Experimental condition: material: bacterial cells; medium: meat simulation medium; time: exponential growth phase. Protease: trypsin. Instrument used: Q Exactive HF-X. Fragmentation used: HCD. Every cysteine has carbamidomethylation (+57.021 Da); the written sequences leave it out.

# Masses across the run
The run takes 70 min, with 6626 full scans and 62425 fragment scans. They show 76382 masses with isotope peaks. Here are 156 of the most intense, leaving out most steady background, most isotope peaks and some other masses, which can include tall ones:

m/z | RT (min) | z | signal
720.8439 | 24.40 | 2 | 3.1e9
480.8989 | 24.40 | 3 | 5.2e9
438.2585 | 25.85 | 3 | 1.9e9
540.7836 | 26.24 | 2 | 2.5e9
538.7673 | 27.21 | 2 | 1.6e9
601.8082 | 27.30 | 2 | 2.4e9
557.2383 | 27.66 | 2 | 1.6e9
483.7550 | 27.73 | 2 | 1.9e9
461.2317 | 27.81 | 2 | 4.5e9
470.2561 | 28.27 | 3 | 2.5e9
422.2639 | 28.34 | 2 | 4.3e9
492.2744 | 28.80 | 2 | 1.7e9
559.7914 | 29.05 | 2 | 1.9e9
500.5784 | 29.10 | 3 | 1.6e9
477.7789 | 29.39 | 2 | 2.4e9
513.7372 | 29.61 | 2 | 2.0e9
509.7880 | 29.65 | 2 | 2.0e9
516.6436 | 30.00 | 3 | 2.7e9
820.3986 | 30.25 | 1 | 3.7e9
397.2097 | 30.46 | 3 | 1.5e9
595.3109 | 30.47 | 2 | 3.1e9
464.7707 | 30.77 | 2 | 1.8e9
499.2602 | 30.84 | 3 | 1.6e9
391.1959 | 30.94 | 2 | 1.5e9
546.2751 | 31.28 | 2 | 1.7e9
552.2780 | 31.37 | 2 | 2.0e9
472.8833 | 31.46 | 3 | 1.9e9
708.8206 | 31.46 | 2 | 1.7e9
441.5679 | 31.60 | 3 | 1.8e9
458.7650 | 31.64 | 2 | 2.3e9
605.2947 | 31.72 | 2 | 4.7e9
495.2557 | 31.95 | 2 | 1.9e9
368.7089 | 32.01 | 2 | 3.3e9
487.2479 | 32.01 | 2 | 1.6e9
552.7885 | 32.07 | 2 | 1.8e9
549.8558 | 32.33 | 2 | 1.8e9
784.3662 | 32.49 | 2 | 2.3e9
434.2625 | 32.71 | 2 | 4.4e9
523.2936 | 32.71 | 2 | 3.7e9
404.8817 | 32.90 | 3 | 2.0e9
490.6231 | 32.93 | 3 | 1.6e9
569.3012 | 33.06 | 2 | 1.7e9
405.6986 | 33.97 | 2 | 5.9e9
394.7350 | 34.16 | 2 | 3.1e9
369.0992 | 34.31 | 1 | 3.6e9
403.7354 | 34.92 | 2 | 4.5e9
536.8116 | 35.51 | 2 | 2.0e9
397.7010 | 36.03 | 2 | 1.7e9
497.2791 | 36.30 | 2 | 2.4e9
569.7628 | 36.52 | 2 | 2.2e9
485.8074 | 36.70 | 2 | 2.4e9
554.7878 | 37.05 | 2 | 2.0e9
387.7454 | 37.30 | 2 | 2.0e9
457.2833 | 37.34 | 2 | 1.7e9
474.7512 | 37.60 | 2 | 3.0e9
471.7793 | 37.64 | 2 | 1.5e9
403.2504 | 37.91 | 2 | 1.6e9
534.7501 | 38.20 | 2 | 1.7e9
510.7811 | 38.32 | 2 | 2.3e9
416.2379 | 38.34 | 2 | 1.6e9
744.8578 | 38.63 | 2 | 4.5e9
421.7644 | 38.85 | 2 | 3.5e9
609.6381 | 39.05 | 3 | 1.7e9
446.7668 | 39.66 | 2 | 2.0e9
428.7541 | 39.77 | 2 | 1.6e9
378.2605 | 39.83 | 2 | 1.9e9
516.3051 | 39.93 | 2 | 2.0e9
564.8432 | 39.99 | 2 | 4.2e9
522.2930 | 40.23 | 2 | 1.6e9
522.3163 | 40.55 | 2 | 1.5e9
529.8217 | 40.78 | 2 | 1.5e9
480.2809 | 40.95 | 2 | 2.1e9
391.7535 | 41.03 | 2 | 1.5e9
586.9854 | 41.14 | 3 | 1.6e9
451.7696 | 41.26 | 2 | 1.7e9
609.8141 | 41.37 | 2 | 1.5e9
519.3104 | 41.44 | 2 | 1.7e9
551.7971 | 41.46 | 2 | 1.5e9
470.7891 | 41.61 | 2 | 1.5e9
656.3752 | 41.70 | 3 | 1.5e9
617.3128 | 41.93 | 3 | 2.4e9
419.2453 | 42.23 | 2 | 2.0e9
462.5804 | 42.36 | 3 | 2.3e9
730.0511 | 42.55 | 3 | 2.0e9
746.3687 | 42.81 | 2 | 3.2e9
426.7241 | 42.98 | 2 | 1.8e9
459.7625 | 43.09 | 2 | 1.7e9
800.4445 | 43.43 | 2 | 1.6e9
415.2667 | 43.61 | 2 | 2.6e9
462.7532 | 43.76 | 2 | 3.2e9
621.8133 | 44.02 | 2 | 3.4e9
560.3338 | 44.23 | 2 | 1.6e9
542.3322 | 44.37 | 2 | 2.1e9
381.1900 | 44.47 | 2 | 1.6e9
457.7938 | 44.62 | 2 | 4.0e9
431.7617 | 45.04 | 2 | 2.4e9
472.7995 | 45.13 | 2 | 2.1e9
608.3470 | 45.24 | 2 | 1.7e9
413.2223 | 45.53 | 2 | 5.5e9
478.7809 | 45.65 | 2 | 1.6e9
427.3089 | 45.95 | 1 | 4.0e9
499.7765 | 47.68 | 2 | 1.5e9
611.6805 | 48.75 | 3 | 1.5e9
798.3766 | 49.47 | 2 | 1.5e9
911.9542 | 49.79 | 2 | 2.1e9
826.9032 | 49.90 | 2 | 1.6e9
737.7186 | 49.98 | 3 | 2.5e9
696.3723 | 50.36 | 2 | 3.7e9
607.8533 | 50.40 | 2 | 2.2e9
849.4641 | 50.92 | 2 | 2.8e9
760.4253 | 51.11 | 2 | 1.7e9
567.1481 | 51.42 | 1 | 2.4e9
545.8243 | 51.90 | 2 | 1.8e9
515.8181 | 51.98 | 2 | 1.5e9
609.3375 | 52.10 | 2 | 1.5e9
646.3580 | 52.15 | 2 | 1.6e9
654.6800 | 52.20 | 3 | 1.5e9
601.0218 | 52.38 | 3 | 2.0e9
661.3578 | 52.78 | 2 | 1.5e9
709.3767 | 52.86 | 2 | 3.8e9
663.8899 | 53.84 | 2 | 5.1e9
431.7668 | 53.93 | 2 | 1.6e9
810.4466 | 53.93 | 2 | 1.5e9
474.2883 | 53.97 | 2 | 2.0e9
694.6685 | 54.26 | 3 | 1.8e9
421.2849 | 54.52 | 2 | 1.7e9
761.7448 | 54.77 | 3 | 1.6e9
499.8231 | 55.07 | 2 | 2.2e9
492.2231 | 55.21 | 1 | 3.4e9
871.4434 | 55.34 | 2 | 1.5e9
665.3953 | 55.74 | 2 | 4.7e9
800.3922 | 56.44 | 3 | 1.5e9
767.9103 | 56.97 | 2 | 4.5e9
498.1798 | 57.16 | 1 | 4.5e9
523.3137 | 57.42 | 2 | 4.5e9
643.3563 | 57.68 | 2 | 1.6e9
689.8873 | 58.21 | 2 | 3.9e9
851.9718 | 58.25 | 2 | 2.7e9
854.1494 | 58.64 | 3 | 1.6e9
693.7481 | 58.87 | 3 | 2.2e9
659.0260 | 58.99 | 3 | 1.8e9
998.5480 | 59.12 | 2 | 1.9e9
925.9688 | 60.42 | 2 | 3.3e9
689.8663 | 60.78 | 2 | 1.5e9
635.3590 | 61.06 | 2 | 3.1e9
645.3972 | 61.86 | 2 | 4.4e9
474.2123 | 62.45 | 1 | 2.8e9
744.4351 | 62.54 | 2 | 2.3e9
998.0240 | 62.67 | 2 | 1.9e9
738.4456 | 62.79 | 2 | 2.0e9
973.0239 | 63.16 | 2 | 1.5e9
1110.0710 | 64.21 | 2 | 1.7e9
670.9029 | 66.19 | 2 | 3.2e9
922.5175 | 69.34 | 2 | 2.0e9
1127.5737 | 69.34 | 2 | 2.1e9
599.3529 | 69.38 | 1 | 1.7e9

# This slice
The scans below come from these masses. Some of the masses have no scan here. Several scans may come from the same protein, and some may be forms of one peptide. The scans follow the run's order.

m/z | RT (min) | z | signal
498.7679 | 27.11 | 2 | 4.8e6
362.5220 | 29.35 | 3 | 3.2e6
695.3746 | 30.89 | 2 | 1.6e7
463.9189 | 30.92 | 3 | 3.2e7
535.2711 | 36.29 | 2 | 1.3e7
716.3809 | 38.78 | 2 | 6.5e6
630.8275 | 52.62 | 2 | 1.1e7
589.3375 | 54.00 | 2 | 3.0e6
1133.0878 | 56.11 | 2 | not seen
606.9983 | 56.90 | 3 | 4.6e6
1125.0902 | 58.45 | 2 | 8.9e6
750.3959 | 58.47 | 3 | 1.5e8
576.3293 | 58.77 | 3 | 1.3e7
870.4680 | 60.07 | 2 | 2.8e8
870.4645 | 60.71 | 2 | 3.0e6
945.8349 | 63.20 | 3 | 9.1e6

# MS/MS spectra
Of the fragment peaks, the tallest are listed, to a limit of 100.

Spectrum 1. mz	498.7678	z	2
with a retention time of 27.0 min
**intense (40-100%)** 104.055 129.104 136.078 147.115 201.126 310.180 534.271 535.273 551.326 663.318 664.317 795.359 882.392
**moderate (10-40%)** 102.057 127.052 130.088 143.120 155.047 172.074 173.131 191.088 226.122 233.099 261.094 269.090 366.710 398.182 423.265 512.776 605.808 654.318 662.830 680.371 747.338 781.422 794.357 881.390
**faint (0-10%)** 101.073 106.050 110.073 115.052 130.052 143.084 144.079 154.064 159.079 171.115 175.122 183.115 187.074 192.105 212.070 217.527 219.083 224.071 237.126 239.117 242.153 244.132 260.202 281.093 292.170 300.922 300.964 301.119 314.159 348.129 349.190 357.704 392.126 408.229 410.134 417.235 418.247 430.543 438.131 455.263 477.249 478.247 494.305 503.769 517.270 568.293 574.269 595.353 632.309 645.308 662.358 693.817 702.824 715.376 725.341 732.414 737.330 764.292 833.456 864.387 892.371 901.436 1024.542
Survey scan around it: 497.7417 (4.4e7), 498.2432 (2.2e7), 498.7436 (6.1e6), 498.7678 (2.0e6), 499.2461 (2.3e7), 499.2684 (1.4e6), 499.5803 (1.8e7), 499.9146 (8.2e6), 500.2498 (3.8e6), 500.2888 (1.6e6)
Marked peaks: 110.073 [Imm-H] | 129.104 [y(1)-H2O] | 130.088 [y(1)-NH3] | 136.078 [Imm-Y] | 147.115 [y(1)] | 237.126 [a(2)] | 260.202 [y(2)] | 357.704 [y(6)-H2O^2] | 366.710 [y(6)^2] | 408.229 [y(7)-H2O^2] | 417.235 [y(7)^2] | 423.265 [y(3)] | 494.305 [y(4)] | 574.269 [b(5)] | 595.353 [y(5)] | 732.414 [y(6)] | 737.330 [b(6)] | 833.456 [y(7)]
Candidate: YTHTAYIK, probable
Protein: histidine kinase (RAK27_15075, A0AAW9JXG8)
Likely co-fragmented peptide: ISMEGQSSR [z=2] - 175.122 [y(1)] | 201.126 [b(2)] | 349.190 [y(3)] | 477.249 [y(4)] | 534.271 [y(5)] | 663.318 [y(6)] | 794.357 [y(7)] | 881.390 [y(8)]

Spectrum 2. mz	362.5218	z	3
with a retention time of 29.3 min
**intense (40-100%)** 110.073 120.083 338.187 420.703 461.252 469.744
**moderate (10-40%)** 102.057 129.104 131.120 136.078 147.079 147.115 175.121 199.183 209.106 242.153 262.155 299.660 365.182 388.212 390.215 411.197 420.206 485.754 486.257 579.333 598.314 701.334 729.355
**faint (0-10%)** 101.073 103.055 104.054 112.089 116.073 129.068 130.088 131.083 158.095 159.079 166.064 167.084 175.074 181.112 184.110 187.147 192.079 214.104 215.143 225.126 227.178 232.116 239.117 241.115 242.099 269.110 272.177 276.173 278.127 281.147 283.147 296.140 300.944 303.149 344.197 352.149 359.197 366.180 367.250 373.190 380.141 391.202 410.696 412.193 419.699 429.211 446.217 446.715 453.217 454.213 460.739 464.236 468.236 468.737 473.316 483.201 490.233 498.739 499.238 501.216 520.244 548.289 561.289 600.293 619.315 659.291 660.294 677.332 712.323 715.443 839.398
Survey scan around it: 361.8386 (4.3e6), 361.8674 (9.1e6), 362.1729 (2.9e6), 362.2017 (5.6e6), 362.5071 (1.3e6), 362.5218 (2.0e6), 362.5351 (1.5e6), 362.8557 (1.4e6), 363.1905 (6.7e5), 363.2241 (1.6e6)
Marked peaks: 102.057 [Imm-E] | 112.089 [Imm-R-NH3] | 120.083 [Imm-F] | 136.078 [Imm-Y] | 158.095 [y(1)-NH3] | 175.121 [y(1)] | 262.155 [y(2)] | 283.147 [a(2)] | 373.190 [y(3)-H2O] | 388.212 [y(6)^2] | 391.202 [y(3)] | 460.739 [y(7)-H2O^2] | 469.744 [y(7)^2] | 520.244 [y(4)] | 548.289 [internal-YRVE] | 619.315 [y(5)]
Candidate: FYRVEESR, secure
Protein: histidine kinase (RAK27_15075, A0AAW9JXG8)
Likely co-fragmented peptide: ILQMHANTR [z=3] - 227.178 [b(2)] | 390.215 [y(3)] | 461.252 [y(4)] | 598.314 [y(5)] | 729.355 [y(6)]

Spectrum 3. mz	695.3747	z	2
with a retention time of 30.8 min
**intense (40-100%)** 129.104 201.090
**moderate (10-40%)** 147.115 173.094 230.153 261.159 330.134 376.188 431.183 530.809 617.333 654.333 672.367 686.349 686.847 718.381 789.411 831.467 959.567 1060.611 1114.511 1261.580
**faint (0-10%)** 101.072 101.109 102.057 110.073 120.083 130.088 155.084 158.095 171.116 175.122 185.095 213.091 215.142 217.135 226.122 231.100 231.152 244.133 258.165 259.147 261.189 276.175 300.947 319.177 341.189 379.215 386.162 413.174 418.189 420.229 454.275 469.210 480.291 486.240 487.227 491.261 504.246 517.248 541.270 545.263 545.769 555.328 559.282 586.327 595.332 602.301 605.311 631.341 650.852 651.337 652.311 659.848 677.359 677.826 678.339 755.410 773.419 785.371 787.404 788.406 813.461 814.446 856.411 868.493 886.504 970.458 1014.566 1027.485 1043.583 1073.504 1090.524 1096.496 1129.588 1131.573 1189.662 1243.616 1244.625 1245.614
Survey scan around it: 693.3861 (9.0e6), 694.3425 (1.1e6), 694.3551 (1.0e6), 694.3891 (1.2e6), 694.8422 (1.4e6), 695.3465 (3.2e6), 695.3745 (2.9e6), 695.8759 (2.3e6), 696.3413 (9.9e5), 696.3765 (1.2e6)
Marked peaks: 101.072 [Imm-Q] | 101.109 [Imm-K] | 102.057 [Imm-E] | 129.104 [y(1)-H2O] | 130.088 [y(1)-NH3] | 147.115 [y(1)] | 173.094 [a(2)] | 201.090 [b(2)] | 213.091 [internal-ET-H2O] | 215.142 [internal-LT] | 230.153 [internal-TK] | 231.100 [internal-ET] | 244.133 [y(2)-NH3] | 261.159 [y(2)] | 330.134 [b(3)] | 376.188 [y(3)] | 413.174 [b(4)-H2O] | 431.183 [b(4)] | 480.291 [y(8)^2] | 486.240 [y(4)-H2O] | 487.227 [y(4)-NH3] | 504.246 [y(4)] | 530.809 [y(9)^2] | 541.270 [b(5)-H2O] | 559.282 [b(5)] | 586.327 [y(10)-H2O^2] | 595.332 [y(10)^2] | 617.333 [y(5)] | 650.852 [y(11)-H2O^2] | 651.337 [y(11)-NH3^2] | 659.848 [y(11)^2] | 672.367 [b(6)] | 718.381 [y(6)] | 755.410 [b(7)-H2O] | 773.419 [b(7)] | 813.461 [y(7)-H2O] | 814.446 [y(7)-NH3] | 831.467 [y(7)] | 868.493 [b(8)-H2O] | 886.504 [b(8)] | 959.567 [y(8)] | 1014.566 [b(9)] | 1043.583 [y(9)-NH3] | 1060.611 [y(9)] | 1129.588 [b(10)] | 1189.662 [y(10)]
Candidate: AEETKLTLQDNK, secure
Protein: Asp23/Gls24 family envelope stress response protein (RAK27_06650, A0AAW9K7S1)
Likely co-fragmented peptide: KFSGNAMYATSGR [z=2] - 175.122 [y(1)] | 276.175 [b(2)] | 319.177 [y(3)] | 420.229 [b(4)] | 491.261 [y(5)] | 605.311 [b(6)] | 654.333 [y(6)] | 785.371 [y(7)] | 856.411 [y(8)] | 970.458 [b(9)] | 1114.511 [y(11)] | 1261.580 [y(12)]

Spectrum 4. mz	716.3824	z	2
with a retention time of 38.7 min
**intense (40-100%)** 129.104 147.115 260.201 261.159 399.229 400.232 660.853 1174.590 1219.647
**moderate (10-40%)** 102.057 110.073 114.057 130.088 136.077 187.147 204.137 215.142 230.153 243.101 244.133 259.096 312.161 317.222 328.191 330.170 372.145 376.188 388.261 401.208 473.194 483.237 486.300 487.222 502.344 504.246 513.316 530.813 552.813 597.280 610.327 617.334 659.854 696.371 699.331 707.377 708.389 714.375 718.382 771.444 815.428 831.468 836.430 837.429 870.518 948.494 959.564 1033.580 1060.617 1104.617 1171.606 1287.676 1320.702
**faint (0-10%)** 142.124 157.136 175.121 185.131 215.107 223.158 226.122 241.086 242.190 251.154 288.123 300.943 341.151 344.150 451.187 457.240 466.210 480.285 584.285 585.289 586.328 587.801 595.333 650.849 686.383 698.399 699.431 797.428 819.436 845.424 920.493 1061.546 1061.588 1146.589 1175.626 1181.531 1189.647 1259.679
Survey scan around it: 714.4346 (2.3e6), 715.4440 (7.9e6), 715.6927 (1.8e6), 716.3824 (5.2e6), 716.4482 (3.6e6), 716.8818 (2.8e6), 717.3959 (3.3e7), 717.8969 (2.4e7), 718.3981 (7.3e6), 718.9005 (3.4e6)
Against scan 3, this peptide measures about 42.02 Da heavier. Shared peaks include that scan's y(6), y(7), y(8), y(8)^2, y(9), y(9)^2, y(10)^2 and y(11)^2. Shifted by that mass: scan 3's b(2) to 243.101, b(3) to 372.145, b(4) to 473.194, b(6) to 714.375, b(7) to 815.428.
Marked peaks: 102.057 [Imm-E] | 114.057 [b(1)] | 129.104 [y(1)-H2O] | 130.088 [y(1)-NH3] | 147.115 [y(1)] | 215.107 [a(2)] | 243.101 [b(2)] | 244.133 [y(2)-NH3] | 261.159 [y(2)] | 344.150 [a(3)] | 372.145 [b(3)] | 376.188 [y(3)] | 473.194 [b(4)] | 480.285 [y(8)^2] | 487.222 [y(4)-NH3] | 504.246 [y(4)] | 530.813 [y(9)^2] | 586.328 [y(10)-H2O^2] | 595.333 [y(10)^2] | 617.334 [y(5)] | 650.849 [y(11)-H2O^2] | 659.854 [y(11)^2] | 686.383 [a(6)] | 696.371 [b(6)-H2O] | 707.377 [p-H2O^2] | 714.375 [b(6)] | 718.382 [y(6)] | 815.428 [b(7)] | 831.468 [y(7)] | 959.564 [y(8)] | 1060.617 [y(9)] | 1171.606 [b(10)]
Candidate: (ac)-AEETKLTLQDNK, secure
Protein: Asp23/Gls24 family envelope stress response protein (RAK27_06650, A0AAW9K7S1)

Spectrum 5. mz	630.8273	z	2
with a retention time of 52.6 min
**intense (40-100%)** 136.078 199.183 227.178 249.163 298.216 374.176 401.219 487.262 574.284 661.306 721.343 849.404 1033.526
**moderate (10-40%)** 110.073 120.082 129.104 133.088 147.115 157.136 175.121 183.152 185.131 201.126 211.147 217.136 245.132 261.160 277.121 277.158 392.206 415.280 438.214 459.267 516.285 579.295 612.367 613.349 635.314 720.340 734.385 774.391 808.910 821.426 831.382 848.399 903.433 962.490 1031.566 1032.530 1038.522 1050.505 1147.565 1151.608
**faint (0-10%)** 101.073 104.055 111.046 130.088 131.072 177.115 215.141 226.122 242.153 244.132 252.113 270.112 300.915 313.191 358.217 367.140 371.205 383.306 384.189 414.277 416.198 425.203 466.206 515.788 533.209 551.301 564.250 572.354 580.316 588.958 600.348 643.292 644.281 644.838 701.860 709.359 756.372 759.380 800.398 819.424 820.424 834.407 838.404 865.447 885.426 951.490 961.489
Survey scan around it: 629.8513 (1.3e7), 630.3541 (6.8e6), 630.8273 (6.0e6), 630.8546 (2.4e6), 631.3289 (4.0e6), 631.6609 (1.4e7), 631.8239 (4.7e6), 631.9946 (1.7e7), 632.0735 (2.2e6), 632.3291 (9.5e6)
Marked peaks: 104.055 [Imm-M] | 120.082 [Imm-F] | 129.104 [y(1)-H2O] | 130.088 [y(1)-NH3] | 147.115 [y(1)] | 183.152 [a(2)] | 211.147 [b(2)] | 244.132 [y(2)-NH3] | 261.160 [y(2)] | 270.112 [internal-PGD] | 358.217 [b(3)] | 374.176 [internal-PFE] | 392.206 [y(3)] | 459.267 [a(4)] | 487.262 [b(4)] | 564.250 [y(5)] | 572.354 [a(5)] | 574.284 [y(10)^2] | 600.348 [b(5)] | 643.292 [y(6)-H2O] | 644.281 [y(6)-NH3] | 661.306 [y(6)] | 774.391 [y(7)] | 885.426 [y(8)-H2O] | 903.433 [y(8)] | 1050.505 [y(9)] | 1147.565 [y(10)]
Candidate: IPFELPGDMNK, secure
Protein: histidine kinase (RAK27_15075, A0AAW9JXG8)
Likely co-fragmented peptide: LLAIQGFDPER [z=2] - 175.121 [y(1)] | 227.178 [b(2)] | 298.216 [b(3)] | 401.219 [y(3)] | 720.340 [y(6)] | 848.399 [y(7)] | 961.489 [y(8)] | 1032.530 [y(9)]

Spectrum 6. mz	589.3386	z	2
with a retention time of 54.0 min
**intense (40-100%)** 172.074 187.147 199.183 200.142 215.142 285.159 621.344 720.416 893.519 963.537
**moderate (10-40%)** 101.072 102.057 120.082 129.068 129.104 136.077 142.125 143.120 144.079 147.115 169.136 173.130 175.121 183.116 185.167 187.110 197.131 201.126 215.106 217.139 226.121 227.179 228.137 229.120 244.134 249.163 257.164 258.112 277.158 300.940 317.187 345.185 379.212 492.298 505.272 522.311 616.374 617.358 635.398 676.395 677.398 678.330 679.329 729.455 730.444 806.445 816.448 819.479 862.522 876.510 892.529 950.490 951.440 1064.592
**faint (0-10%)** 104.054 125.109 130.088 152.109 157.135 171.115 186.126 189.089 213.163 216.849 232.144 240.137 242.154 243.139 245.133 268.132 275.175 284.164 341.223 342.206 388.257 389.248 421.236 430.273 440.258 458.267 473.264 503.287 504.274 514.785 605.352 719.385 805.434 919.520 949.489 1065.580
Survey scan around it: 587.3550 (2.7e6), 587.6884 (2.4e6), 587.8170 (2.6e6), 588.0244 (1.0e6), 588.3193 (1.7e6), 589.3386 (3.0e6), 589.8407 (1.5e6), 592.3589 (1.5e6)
Marked peaks: 102.057 [Imm-E] | 120.082 [Imm-F] | 175.121 [y(1)] | 187.147 [a(2)] | 197.131 [b(2)-H2O] | 215.142 [b(2)] | 226.121 [internal-SGV-H2O] | 232.144 [y(2)] | 244.134 [internal-SGV] | 284.164 [b(3)-H2O] | 342.206 [internal-VEL] | 379.212 [y(3)] | 430.273 [a(5)] | 440.258 [b(5)-H2O] | 458.267 [b(5)] | 473.264 [y(9)-H2O^2] | 492.298 [y(4)] | 621.344 [y(5)] | 720.416 [y(6)] | 819.479 [y(7)] | 876.510 [y(8)] | 963.537 [y(9)] | 1064.592 [y(10)]
Candidate: LTSGVVELFGR, secure
Protein: Asp23/Gls24 family envelope stress response protein (RAK27_06650, A0AAW9K7S1)

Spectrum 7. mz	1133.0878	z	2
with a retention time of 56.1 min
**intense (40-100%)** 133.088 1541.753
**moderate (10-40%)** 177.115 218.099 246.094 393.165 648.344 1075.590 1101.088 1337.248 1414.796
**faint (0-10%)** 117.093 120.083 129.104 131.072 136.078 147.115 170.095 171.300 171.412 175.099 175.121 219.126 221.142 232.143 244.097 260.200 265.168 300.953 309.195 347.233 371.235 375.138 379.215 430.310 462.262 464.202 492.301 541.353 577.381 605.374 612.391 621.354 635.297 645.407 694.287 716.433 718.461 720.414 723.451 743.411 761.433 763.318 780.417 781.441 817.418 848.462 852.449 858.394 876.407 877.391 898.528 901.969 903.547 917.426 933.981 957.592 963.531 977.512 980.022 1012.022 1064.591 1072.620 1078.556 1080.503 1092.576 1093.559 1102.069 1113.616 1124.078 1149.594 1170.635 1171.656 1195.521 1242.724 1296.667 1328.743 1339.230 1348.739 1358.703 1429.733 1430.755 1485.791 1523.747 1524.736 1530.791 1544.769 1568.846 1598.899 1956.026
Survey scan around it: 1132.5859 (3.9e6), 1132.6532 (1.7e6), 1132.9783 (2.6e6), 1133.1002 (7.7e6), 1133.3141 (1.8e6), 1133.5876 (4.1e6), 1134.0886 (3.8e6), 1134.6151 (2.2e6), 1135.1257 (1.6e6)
Relative to scan 6, the neutral mass is about 1087.50 Da heavier. The peaks in common include that scan's y(1), y(2), y(3), y(4), y(6), y(9) and y(10).
Marked peaks: 120.083 [Imm-F] | 136.078 [Imm-Y] | 175.121 [y(1)] | 232.143 [y(2)] | 379.215 [y(3)] | 492.301 [y(4)] | 720.414 [y(6)] | 743.411 [y(14)^2] | 852.449 [y(16)^2] | 901.969 [y(17)-CH4SO^2] | 917.426 [b(8)] | 933.981 [y(17)^2] | 963.531 [y(9)] | 980.022 [y(19)-CH4SO^2] | 1012.022 [y(19)^2] | 1064.591 [y(10)] | 1101.088 [p-CH4SO^2] | 1124.078 [p-H2O^2] | 1348.739 [y(13)] | 1485.791 [y(14)] | 1568.846 [y(15)-CH4SO]
Candidate: IEGVYAM(ox)HGNLTSGVVELFGR, probable
Protein: Asp23/Gls24 family envelope stress response protein (RAK27_06650, A0AAW9K7S1)
Likely co-fragmented peptide: GADMIFVTAGMGGGTGTGAAPVVAR [z=2] - 244.097 [b(3)] | 375.138 [b(4)] | 541.353 [y(5)] | 612.391 [y(6)] | 635.297 [b(6)] | 898.528 [y(10)] | 1113.616 [y(13)] | 1170.635 [y(14)] | 1358.703 [y(16)] | 1429.733 [y(17)] | 1530.791 [y(18)]

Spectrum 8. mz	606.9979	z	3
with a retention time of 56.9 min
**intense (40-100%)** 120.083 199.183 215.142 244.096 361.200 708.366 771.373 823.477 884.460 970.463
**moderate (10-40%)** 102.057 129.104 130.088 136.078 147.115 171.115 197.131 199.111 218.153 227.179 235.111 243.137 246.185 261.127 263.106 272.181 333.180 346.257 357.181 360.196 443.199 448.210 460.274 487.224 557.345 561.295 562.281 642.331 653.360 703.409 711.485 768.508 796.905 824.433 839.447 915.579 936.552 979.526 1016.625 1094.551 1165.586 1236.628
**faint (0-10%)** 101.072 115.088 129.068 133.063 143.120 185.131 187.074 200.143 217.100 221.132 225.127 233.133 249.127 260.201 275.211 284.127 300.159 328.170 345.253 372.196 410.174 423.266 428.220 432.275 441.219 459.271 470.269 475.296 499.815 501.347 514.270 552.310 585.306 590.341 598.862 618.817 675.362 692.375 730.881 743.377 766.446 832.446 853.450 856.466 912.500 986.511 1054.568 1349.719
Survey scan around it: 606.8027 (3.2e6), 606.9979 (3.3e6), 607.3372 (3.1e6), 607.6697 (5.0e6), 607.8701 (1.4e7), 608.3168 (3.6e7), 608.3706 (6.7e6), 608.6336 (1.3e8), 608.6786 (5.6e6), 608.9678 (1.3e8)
Marked peaks: 101.072 [Imm-Q] | 102.057 [Imm-E] | 120.083 [Imm-F] | 129.104 [y(1)-H2O] | 130.088 [y(1)-NH3] | 147.115 [y(1)] | 199.183 [a(2)] | 227.179 [b(2)] | 275.211 [y(2)] | 357.181 [internal-LDQ] | 428.220 [internal-DQLA] | 470.269 [b(4)] | 475.296 [y(4)] | 618.817 [y(11)^2] | 675.362 [y(12)^2] | 703.409 [y(6)] | 730.881 [y(13)-NH3^2] | 796.905 [y(14)^2] | 832.446 [y(7)] | 853.450 [y(15)^2] | 979.526 [y(8)] | 1094.551 [y(9)] | 1165.586 [y(10)] | 1236.628 [y(11)] | 1349.719 [y(12)]
Candidate: LLDQLAADFELDAEKK, secure
Protein: histidine kinase (RAK27_15075, A0AAW9JXG8)
Likely co-fragmented peptide: TPTFGPIGLIAK [z=2] - 199.111 [b(2)] | 218.153 [y(2)] | 300.159 [b(3)] | 501.347 [y(5)] | 711.485 [y(7)] | 768.508 [y(8)] | 915.579 [y(9)] | 1016.625 [y(10)]

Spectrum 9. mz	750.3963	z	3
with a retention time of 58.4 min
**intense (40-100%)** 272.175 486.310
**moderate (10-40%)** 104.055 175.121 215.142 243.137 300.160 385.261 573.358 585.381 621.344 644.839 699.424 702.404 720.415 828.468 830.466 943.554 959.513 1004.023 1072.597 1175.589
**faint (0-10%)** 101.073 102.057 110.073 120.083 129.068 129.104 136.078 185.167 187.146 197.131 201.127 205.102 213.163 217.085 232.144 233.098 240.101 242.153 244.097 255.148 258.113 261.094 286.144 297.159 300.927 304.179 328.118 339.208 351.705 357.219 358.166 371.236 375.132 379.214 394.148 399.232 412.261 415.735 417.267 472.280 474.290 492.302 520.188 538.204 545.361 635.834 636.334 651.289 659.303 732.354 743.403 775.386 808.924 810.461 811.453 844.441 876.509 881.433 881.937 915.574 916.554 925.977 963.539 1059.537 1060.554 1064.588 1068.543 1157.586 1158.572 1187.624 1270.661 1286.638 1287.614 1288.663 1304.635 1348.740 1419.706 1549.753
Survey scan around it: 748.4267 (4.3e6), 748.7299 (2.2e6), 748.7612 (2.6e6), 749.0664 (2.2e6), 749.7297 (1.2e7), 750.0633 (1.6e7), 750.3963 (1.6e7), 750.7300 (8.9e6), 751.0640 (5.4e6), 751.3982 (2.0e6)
Against scan 7, the neutral mass is about 15.99 Da lighter. The peaks in common include that scan's y(2), y(3), y(4), y(6), y(9), y(10), y(13) and y(14)^2. Moved by the same mass, divided by the ion's charge: scan 7's y(16)^2 to 844.441, y(17)^2 to 925.977, y(19)^2 to 1004.023.
Marked peaks: 102.057 [Imm-E] | 104.055 [Imm-M] | 110.073 [Imm-H] | 120.083 [Imm-F] | 136.078 [Imm-Y] | 175.121 [y(1)] | 215.142 [a(2)] | 232.144 [y(2)] | 243.137 [b(2)] | 286.144 [internal-EGV] | 300.160 [b(3)] | 351.705 [y(6)-H2O^2] | 371.236 [a(4)] | 379.214 [y(3)] | 399.232 [b(4)] | 474.290 [y(4)-H2O] | 492.302 [y(4)] | 621.344 [y(5)] | 702.404 [y(6)-H2O] | 720.415 [y(6)] | 743.403 [y(14)^2] | 808.924 [y(15)^2] | 844.441 [y(16)^2] | 876.509 [y(8)] | 925.977 [y(17)^2] | 963.539 [y(9)] | 1004.023 [y(19)^2] | 1059.537 [y(20)-H2O^2] | 1064.588 [y(10)] | 1068.543 [y(20)^2] | 1286.638 [b(12)] | 1348.740 [y(13)]
Candidate: IEGVYAMHGNLTSGVVELFGR, secure
Protein: Asp23/Gls24 family envelope stress response protein (RAK27_06650, A0AAW9K7S1)

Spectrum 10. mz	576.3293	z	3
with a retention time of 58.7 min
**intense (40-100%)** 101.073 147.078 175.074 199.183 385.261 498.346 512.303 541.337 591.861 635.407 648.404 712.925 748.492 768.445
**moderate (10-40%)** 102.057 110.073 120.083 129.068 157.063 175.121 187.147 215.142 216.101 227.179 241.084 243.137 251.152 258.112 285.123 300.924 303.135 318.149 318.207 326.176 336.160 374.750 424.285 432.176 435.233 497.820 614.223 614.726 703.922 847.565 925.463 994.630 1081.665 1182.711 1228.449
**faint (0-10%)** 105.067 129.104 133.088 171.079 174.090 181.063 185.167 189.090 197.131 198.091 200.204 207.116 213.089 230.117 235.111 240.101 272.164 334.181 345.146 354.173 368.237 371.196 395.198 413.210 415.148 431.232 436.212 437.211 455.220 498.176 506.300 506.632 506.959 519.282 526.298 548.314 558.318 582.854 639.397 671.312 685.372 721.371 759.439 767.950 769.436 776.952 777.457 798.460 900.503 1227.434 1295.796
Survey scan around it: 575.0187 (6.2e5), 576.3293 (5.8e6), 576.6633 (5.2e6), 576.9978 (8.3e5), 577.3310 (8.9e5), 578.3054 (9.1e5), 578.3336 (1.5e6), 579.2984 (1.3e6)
Marked peaks: 101.073 [Imm-Q] | 102.057 [Imm-E] | 110.073 [Imm-H] | 120.083 [Imm-F] | 147.078 [a(2)] | 157.063 [b(2)-H2O] | 171.079 [internal-TS-H2O] | 175.074 [b(2)] | 175.121 [y(1)] | 187.147 [internal-LT-CO] | 189.090 [internal-TS] | 197.131 [internal-LT-H2O] | 198.091 [internal-SQ-H2O] | 207.116 [internal-SF-CO] | 215.142 [internal-LT] | 216.101 [internal-SQ] | 230.117 [internal-QE-CO] | 235.111 [internal-SF] | 240.101 [internal-QE-H2O] | 243.137 [internal-EL] | 251.152 [internal-LH] | 258.112 [internal-QE] | 285.123 [b(3)-H2O] | 303.135 [b(3)] | 318.149 [internal-TSF-H2O] | 318.207 [y(5)^2] | 334.181 [internal-SFV] | 336.160 [internal-TSF] | 345.146 [internal-SQE] | 368.237 [y(3)-NH3] | 371.196 [internal-QEL] | 374.750 [y(6)^2] | 385.261 [y(3)] | 415.148 [b(4)-NH3] | 424.285 [y(7)^2] | 432.176 [b(4)] | 497.820 [y(8)^2] | 498.346 [y(4)] | 541.337 [y(9)^2] | 582.854 [y(10)-H2O^2] | 591.861 [y(10)^2] | 635.407 [y(5)] | 639.397 [y(11)-H2O^2] | 648.404 [y(11)^2] | 703.922 [y(12)-H2O^2] | 712.925 [y(12)^2] | 748.492 [y(6)] | 767.950 [y(13)-H2O^2] | 768.445 [y(13)-NH3^2] | 776.952 [y(13)^2] | 777.457 [y(13)^2 M+1] | 847.565 [y(7)] | 994.630 [y(8)] | 1081.665 [y(9)] | 1182.711 [y(10)] | 1295.796 [y(11)]
Candidate: SSQELTSFVLHLPIR, secure
Protein: histidine kinase (RAK27_15075, A0AAW9JXG8)

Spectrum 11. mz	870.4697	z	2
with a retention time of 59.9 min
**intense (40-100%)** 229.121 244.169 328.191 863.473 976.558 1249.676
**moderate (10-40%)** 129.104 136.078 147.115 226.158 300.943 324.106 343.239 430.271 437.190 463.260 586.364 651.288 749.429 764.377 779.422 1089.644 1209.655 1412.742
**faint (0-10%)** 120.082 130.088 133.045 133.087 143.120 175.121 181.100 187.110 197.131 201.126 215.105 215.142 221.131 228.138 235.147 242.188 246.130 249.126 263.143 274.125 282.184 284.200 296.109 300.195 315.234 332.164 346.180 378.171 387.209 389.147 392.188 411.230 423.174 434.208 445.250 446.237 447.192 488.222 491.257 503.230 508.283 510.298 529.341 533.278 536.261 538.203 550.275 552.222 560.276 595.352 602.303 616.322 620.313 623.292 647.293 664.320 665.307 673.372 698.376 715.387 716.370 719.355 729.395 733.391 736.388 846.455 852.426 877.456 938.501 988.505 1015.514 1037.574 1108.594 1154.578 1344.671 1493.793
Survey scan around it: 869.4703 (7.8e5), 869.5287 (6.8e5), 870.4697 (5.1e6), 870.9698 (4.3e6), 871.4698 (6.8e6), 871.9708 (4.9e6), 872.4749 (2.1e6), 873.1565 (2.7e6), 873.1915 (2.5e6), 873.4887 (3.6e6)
Marked peaks: 129.104 [y(1)-H2O] | 130.088 [y(1)-NH3] | 133.045 [Imm-C(cam)] | 136.078 [Imm-Y] | 147.115 [y(1)] | 187.110 [internal-VS] | 197.131 [internal-VP] | 201.126 [a(2)] | 215.105 [internal-DV] | 226.158 [y(2)-H2O] | 228.138 [internal-IN] | 229.121 [b(2)] | 235.147 [internal-VY-CO] | 244.169 [y(2)] | 246.130 [internal-CL-CO] | 263.143 [internal-VY] | 274.125 [internal-CL] | 296.109 [internal-YC-CO] | 300.195 [a(3)] | 324.106 [internal-YC] | 328.191 [b(3)] | 343.239 [y(3)] | 378.171 [internal-DVY] | 387.209 [internal-CLI] | 423.174 [internal-VYC] | 430.271 [y(4)] | 434.208 [internal-NYGV] | 437.190 [internal-YCL] | 463.260 [a(4)] | 491.257 [b(4)] | 529.341 [y(5)] | 536.261 [internal-VYCL] | 538.203 [internal-DVYC] | 550.275 [internal-YCLI] | 586.364 [y(6)] | 623.292 [a(5)] | 651.288 [b(5)] | 749.429 [y(7)] | 764.377 [b(6)] | 863.473 [y(8)] | 877.456 [b(7)] | 976.558 [y(9)] | 1089.644 [y(10)] | 1154.578 [b(9)] | 1249.676 [y(11)] | 1412.742 [y(12)] | 1493.793 [y(13)-H2O]
Candidate: IDVYCLINYGVSVPK, secure
Protein: Asp23/Gls24 family envelope stress response protein (RAK27_06650, A0AAW9K7S1)

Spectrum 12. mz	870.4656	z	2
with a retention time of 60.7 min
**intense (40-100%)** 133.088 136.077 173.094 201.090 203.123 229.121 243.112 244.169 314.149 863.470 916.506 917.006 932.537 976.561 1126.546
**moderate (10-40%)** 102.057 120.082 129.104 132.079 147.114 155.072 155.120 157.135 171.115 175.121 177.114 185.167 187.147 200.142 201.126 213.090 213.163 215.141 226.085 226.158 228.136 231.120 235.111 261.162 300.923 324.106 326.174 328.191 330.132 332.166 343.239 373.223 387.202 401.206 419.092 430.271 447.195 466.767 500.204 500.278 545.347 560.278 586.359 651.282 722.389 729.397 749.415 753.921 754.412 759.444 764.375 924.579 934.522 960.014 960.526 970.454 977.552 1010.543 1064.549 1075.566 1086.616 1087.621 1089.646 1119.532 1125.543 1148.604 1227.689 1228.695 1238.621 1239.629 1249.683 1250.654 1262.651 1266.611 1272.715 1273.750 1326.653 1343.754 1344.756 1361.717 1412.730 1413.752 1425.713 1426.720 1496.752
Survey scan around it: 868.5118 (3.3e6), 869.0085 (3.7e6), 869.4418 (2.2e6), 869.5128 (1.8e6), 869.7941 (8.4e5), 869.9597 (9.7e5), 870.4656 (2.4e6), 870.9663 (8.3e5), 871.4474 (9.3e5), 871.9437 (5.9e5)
Same precursor as scan 11. Recurring here: that scan's y(4), y(6), y(7), y(8), y(9), y(10), y(11) and y(12).
Marked peaks: 129.104 [y(1)-H2O] | 136.077 [Imm-Y] | 147.114 [y(1)] | 201.126 [a(2)] | 226.158 [y(2)-H2O] | 229.121 [b(2)] | 244.169 [y(2)] | 328.191 [b(3)] | 343.239 [y(3)] | 430.271 [y(4)] | 586.359 [y(6)] | 651.282 [b(5)] | 749.415 [y(7)] | 764.375 [b(6)] | 863.470 [y(8)] | 976.561 [y(9)] | 1089.646 [y(10)] | 1249.683 [y(11)] | 1412.730 [y(12)] | 1496.752 [b(13)]
Candidate: IDVYCLINYGVSVPK, secure
Protein: Asp23/Gls24 family envelope stress response protein (RAK27_06650, A0AAW9K7S1)

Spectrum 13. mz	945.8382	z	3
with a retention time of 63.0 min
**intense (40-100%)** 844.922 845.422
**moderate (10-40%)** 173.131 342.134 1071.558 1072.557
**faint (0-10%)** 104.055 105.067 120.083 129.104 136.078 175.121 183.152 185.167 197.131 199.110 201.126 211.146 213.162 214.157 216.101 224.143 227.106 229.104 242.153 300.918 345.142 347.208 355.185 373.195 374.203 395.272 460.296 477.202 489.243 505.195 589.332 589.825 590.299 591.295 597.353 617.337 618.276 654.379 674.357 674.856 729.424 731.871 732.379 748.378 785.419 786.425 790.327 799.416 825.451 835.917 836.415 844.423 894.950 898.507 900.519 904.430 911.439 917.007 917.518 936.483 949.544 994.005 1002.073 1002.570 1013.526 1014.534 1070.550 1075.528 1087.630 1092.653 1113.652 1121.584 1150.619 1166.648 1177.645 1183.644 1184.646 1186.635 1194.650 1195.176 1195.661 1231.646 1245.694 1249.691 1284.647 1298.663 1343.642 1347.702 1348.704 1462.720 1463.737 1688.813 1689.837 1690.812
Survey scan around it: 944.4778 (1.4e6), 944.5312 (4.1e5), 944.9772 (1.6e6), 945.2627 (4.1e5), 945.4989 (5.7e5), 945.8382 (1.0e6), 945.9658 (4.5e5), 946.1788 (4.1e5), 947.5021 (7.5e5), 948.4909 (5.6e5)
Marked peaks: 136.078 [Imm-Y] | 175.121 [y(1)] | 216.101 [b(2)] | 345.142 [b(3)] | 799.416 [y(7)] | 825.451 [y(15)^2] | 917.518 [y(17)^2] | 936.483 [y(8)] | 1002.570 [y(19)^2] | 1072.557 [b(12)] | 1087.630 [y(21)^2] | 1150.619 [y(10)] | 1166.648 [y(23)^2] | 1186.635 [y(24)-NH3^2] | 1195.176 [y(24)^2] | 1231.646 [y(11)-H2O] | 1245.694 [y(25)^2] | 1249.691 [y(11)]
Candidate: SQETGGTGLGLAIAQ(deam)SIVTLHGGYIYAR isolated at M+1, favoured
Protein: histidine kinase (RAK27_15075, A0AAW9JXG8), if the peptide is right

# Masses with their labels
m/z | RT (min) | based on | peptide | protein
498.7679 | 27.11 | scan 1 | YTHTAYIK | histidine kinase (A0AAW9JXG8)
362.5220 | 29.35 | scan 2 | FYRVEESR | histidine kinase (A0AAW9JXG8)
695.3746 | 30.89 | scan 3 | AEETKLTLQDNK | Asp23/Gls24 family envelope stress response protein (A0AAW9K7S1)
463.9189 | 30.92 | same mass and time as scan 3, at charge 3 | AEETKLTLQDNK | Asp23/Gls24 family envelope stress response protein (A0AAW9K7S1)
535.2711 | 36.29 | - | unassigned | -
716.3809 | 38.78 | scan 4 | (ac)-AEETKLTLQDNK | Asp23/Gls24 family envelope stress response protein (A0AAW9K7S1)
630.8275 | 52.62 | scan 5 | IPFELPGDMNK | histidine kinase (A0AAW9JXG8)
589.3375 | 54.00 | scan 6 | LTSGVVELFGR | Asp23/Gls24 family envelope stress response protein (A0AAW9K7S1)
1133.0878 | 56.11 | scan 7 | IEGVYAM(ox)HGNLTSGVVELFGR | Asp23/Gls24 family envelope stress response protein (A0AAW9K7S1)
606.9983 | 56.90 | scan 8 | LLDQLAADFELDAEKK | histidine kinase (A0AAW9JXG8)
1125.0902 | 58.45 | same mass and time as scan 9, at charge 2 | IEGVYAMHGNLTSGVVELFGR | Asp23/Gls24 family envelope stress response protein (A0AAW9K7S1)
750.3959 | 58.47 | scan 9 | IEGVYAMHGNLTSGVVELFGR | Asp23/Gls24 family envelope stress response protein (A0AAW9K7S1)
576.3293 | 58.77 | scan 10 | SSQELTSFVLHLPIR | histidine kinase (A0AAW9JXG8)
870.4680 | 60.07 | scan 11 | IDVYCLINYGVSVPK | Asp23/Gls24 family envelope stress response protein (A0AAW9K7S1)
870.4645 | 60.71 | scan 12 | IDVYCLINYGVSVPK | Asp23/Gls24 family envelope stress response protein (A0AAW9K7S1)
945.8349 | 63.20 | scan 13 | SQETGGTGLGLAIAQ(deam)SIVTLHGGYIYAR isolated at M+1 (uncertain) | histidine kinase (A0AAW9JXG8), if the peptide is right

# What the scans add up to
- Scans 1, 2, 5, 8 and 10: 5 peptides of histidine kinase (RAK27_15075, A0AAW9JXG8). These scans cover residues 112-122, 187-194, 228-243, 320-327 and 356-370 of its 377 residues. Scan 13 may belong here too.
- Scans 3, 4, 6, 7, 9, 11 and 12: 4 peptides of Asp23/Gls24 family envelope stress response protein (RAK27_06650, A0AAW9K7S1). These scans cover residues 2-13, 37-57 and 75-89 of its 142 residues.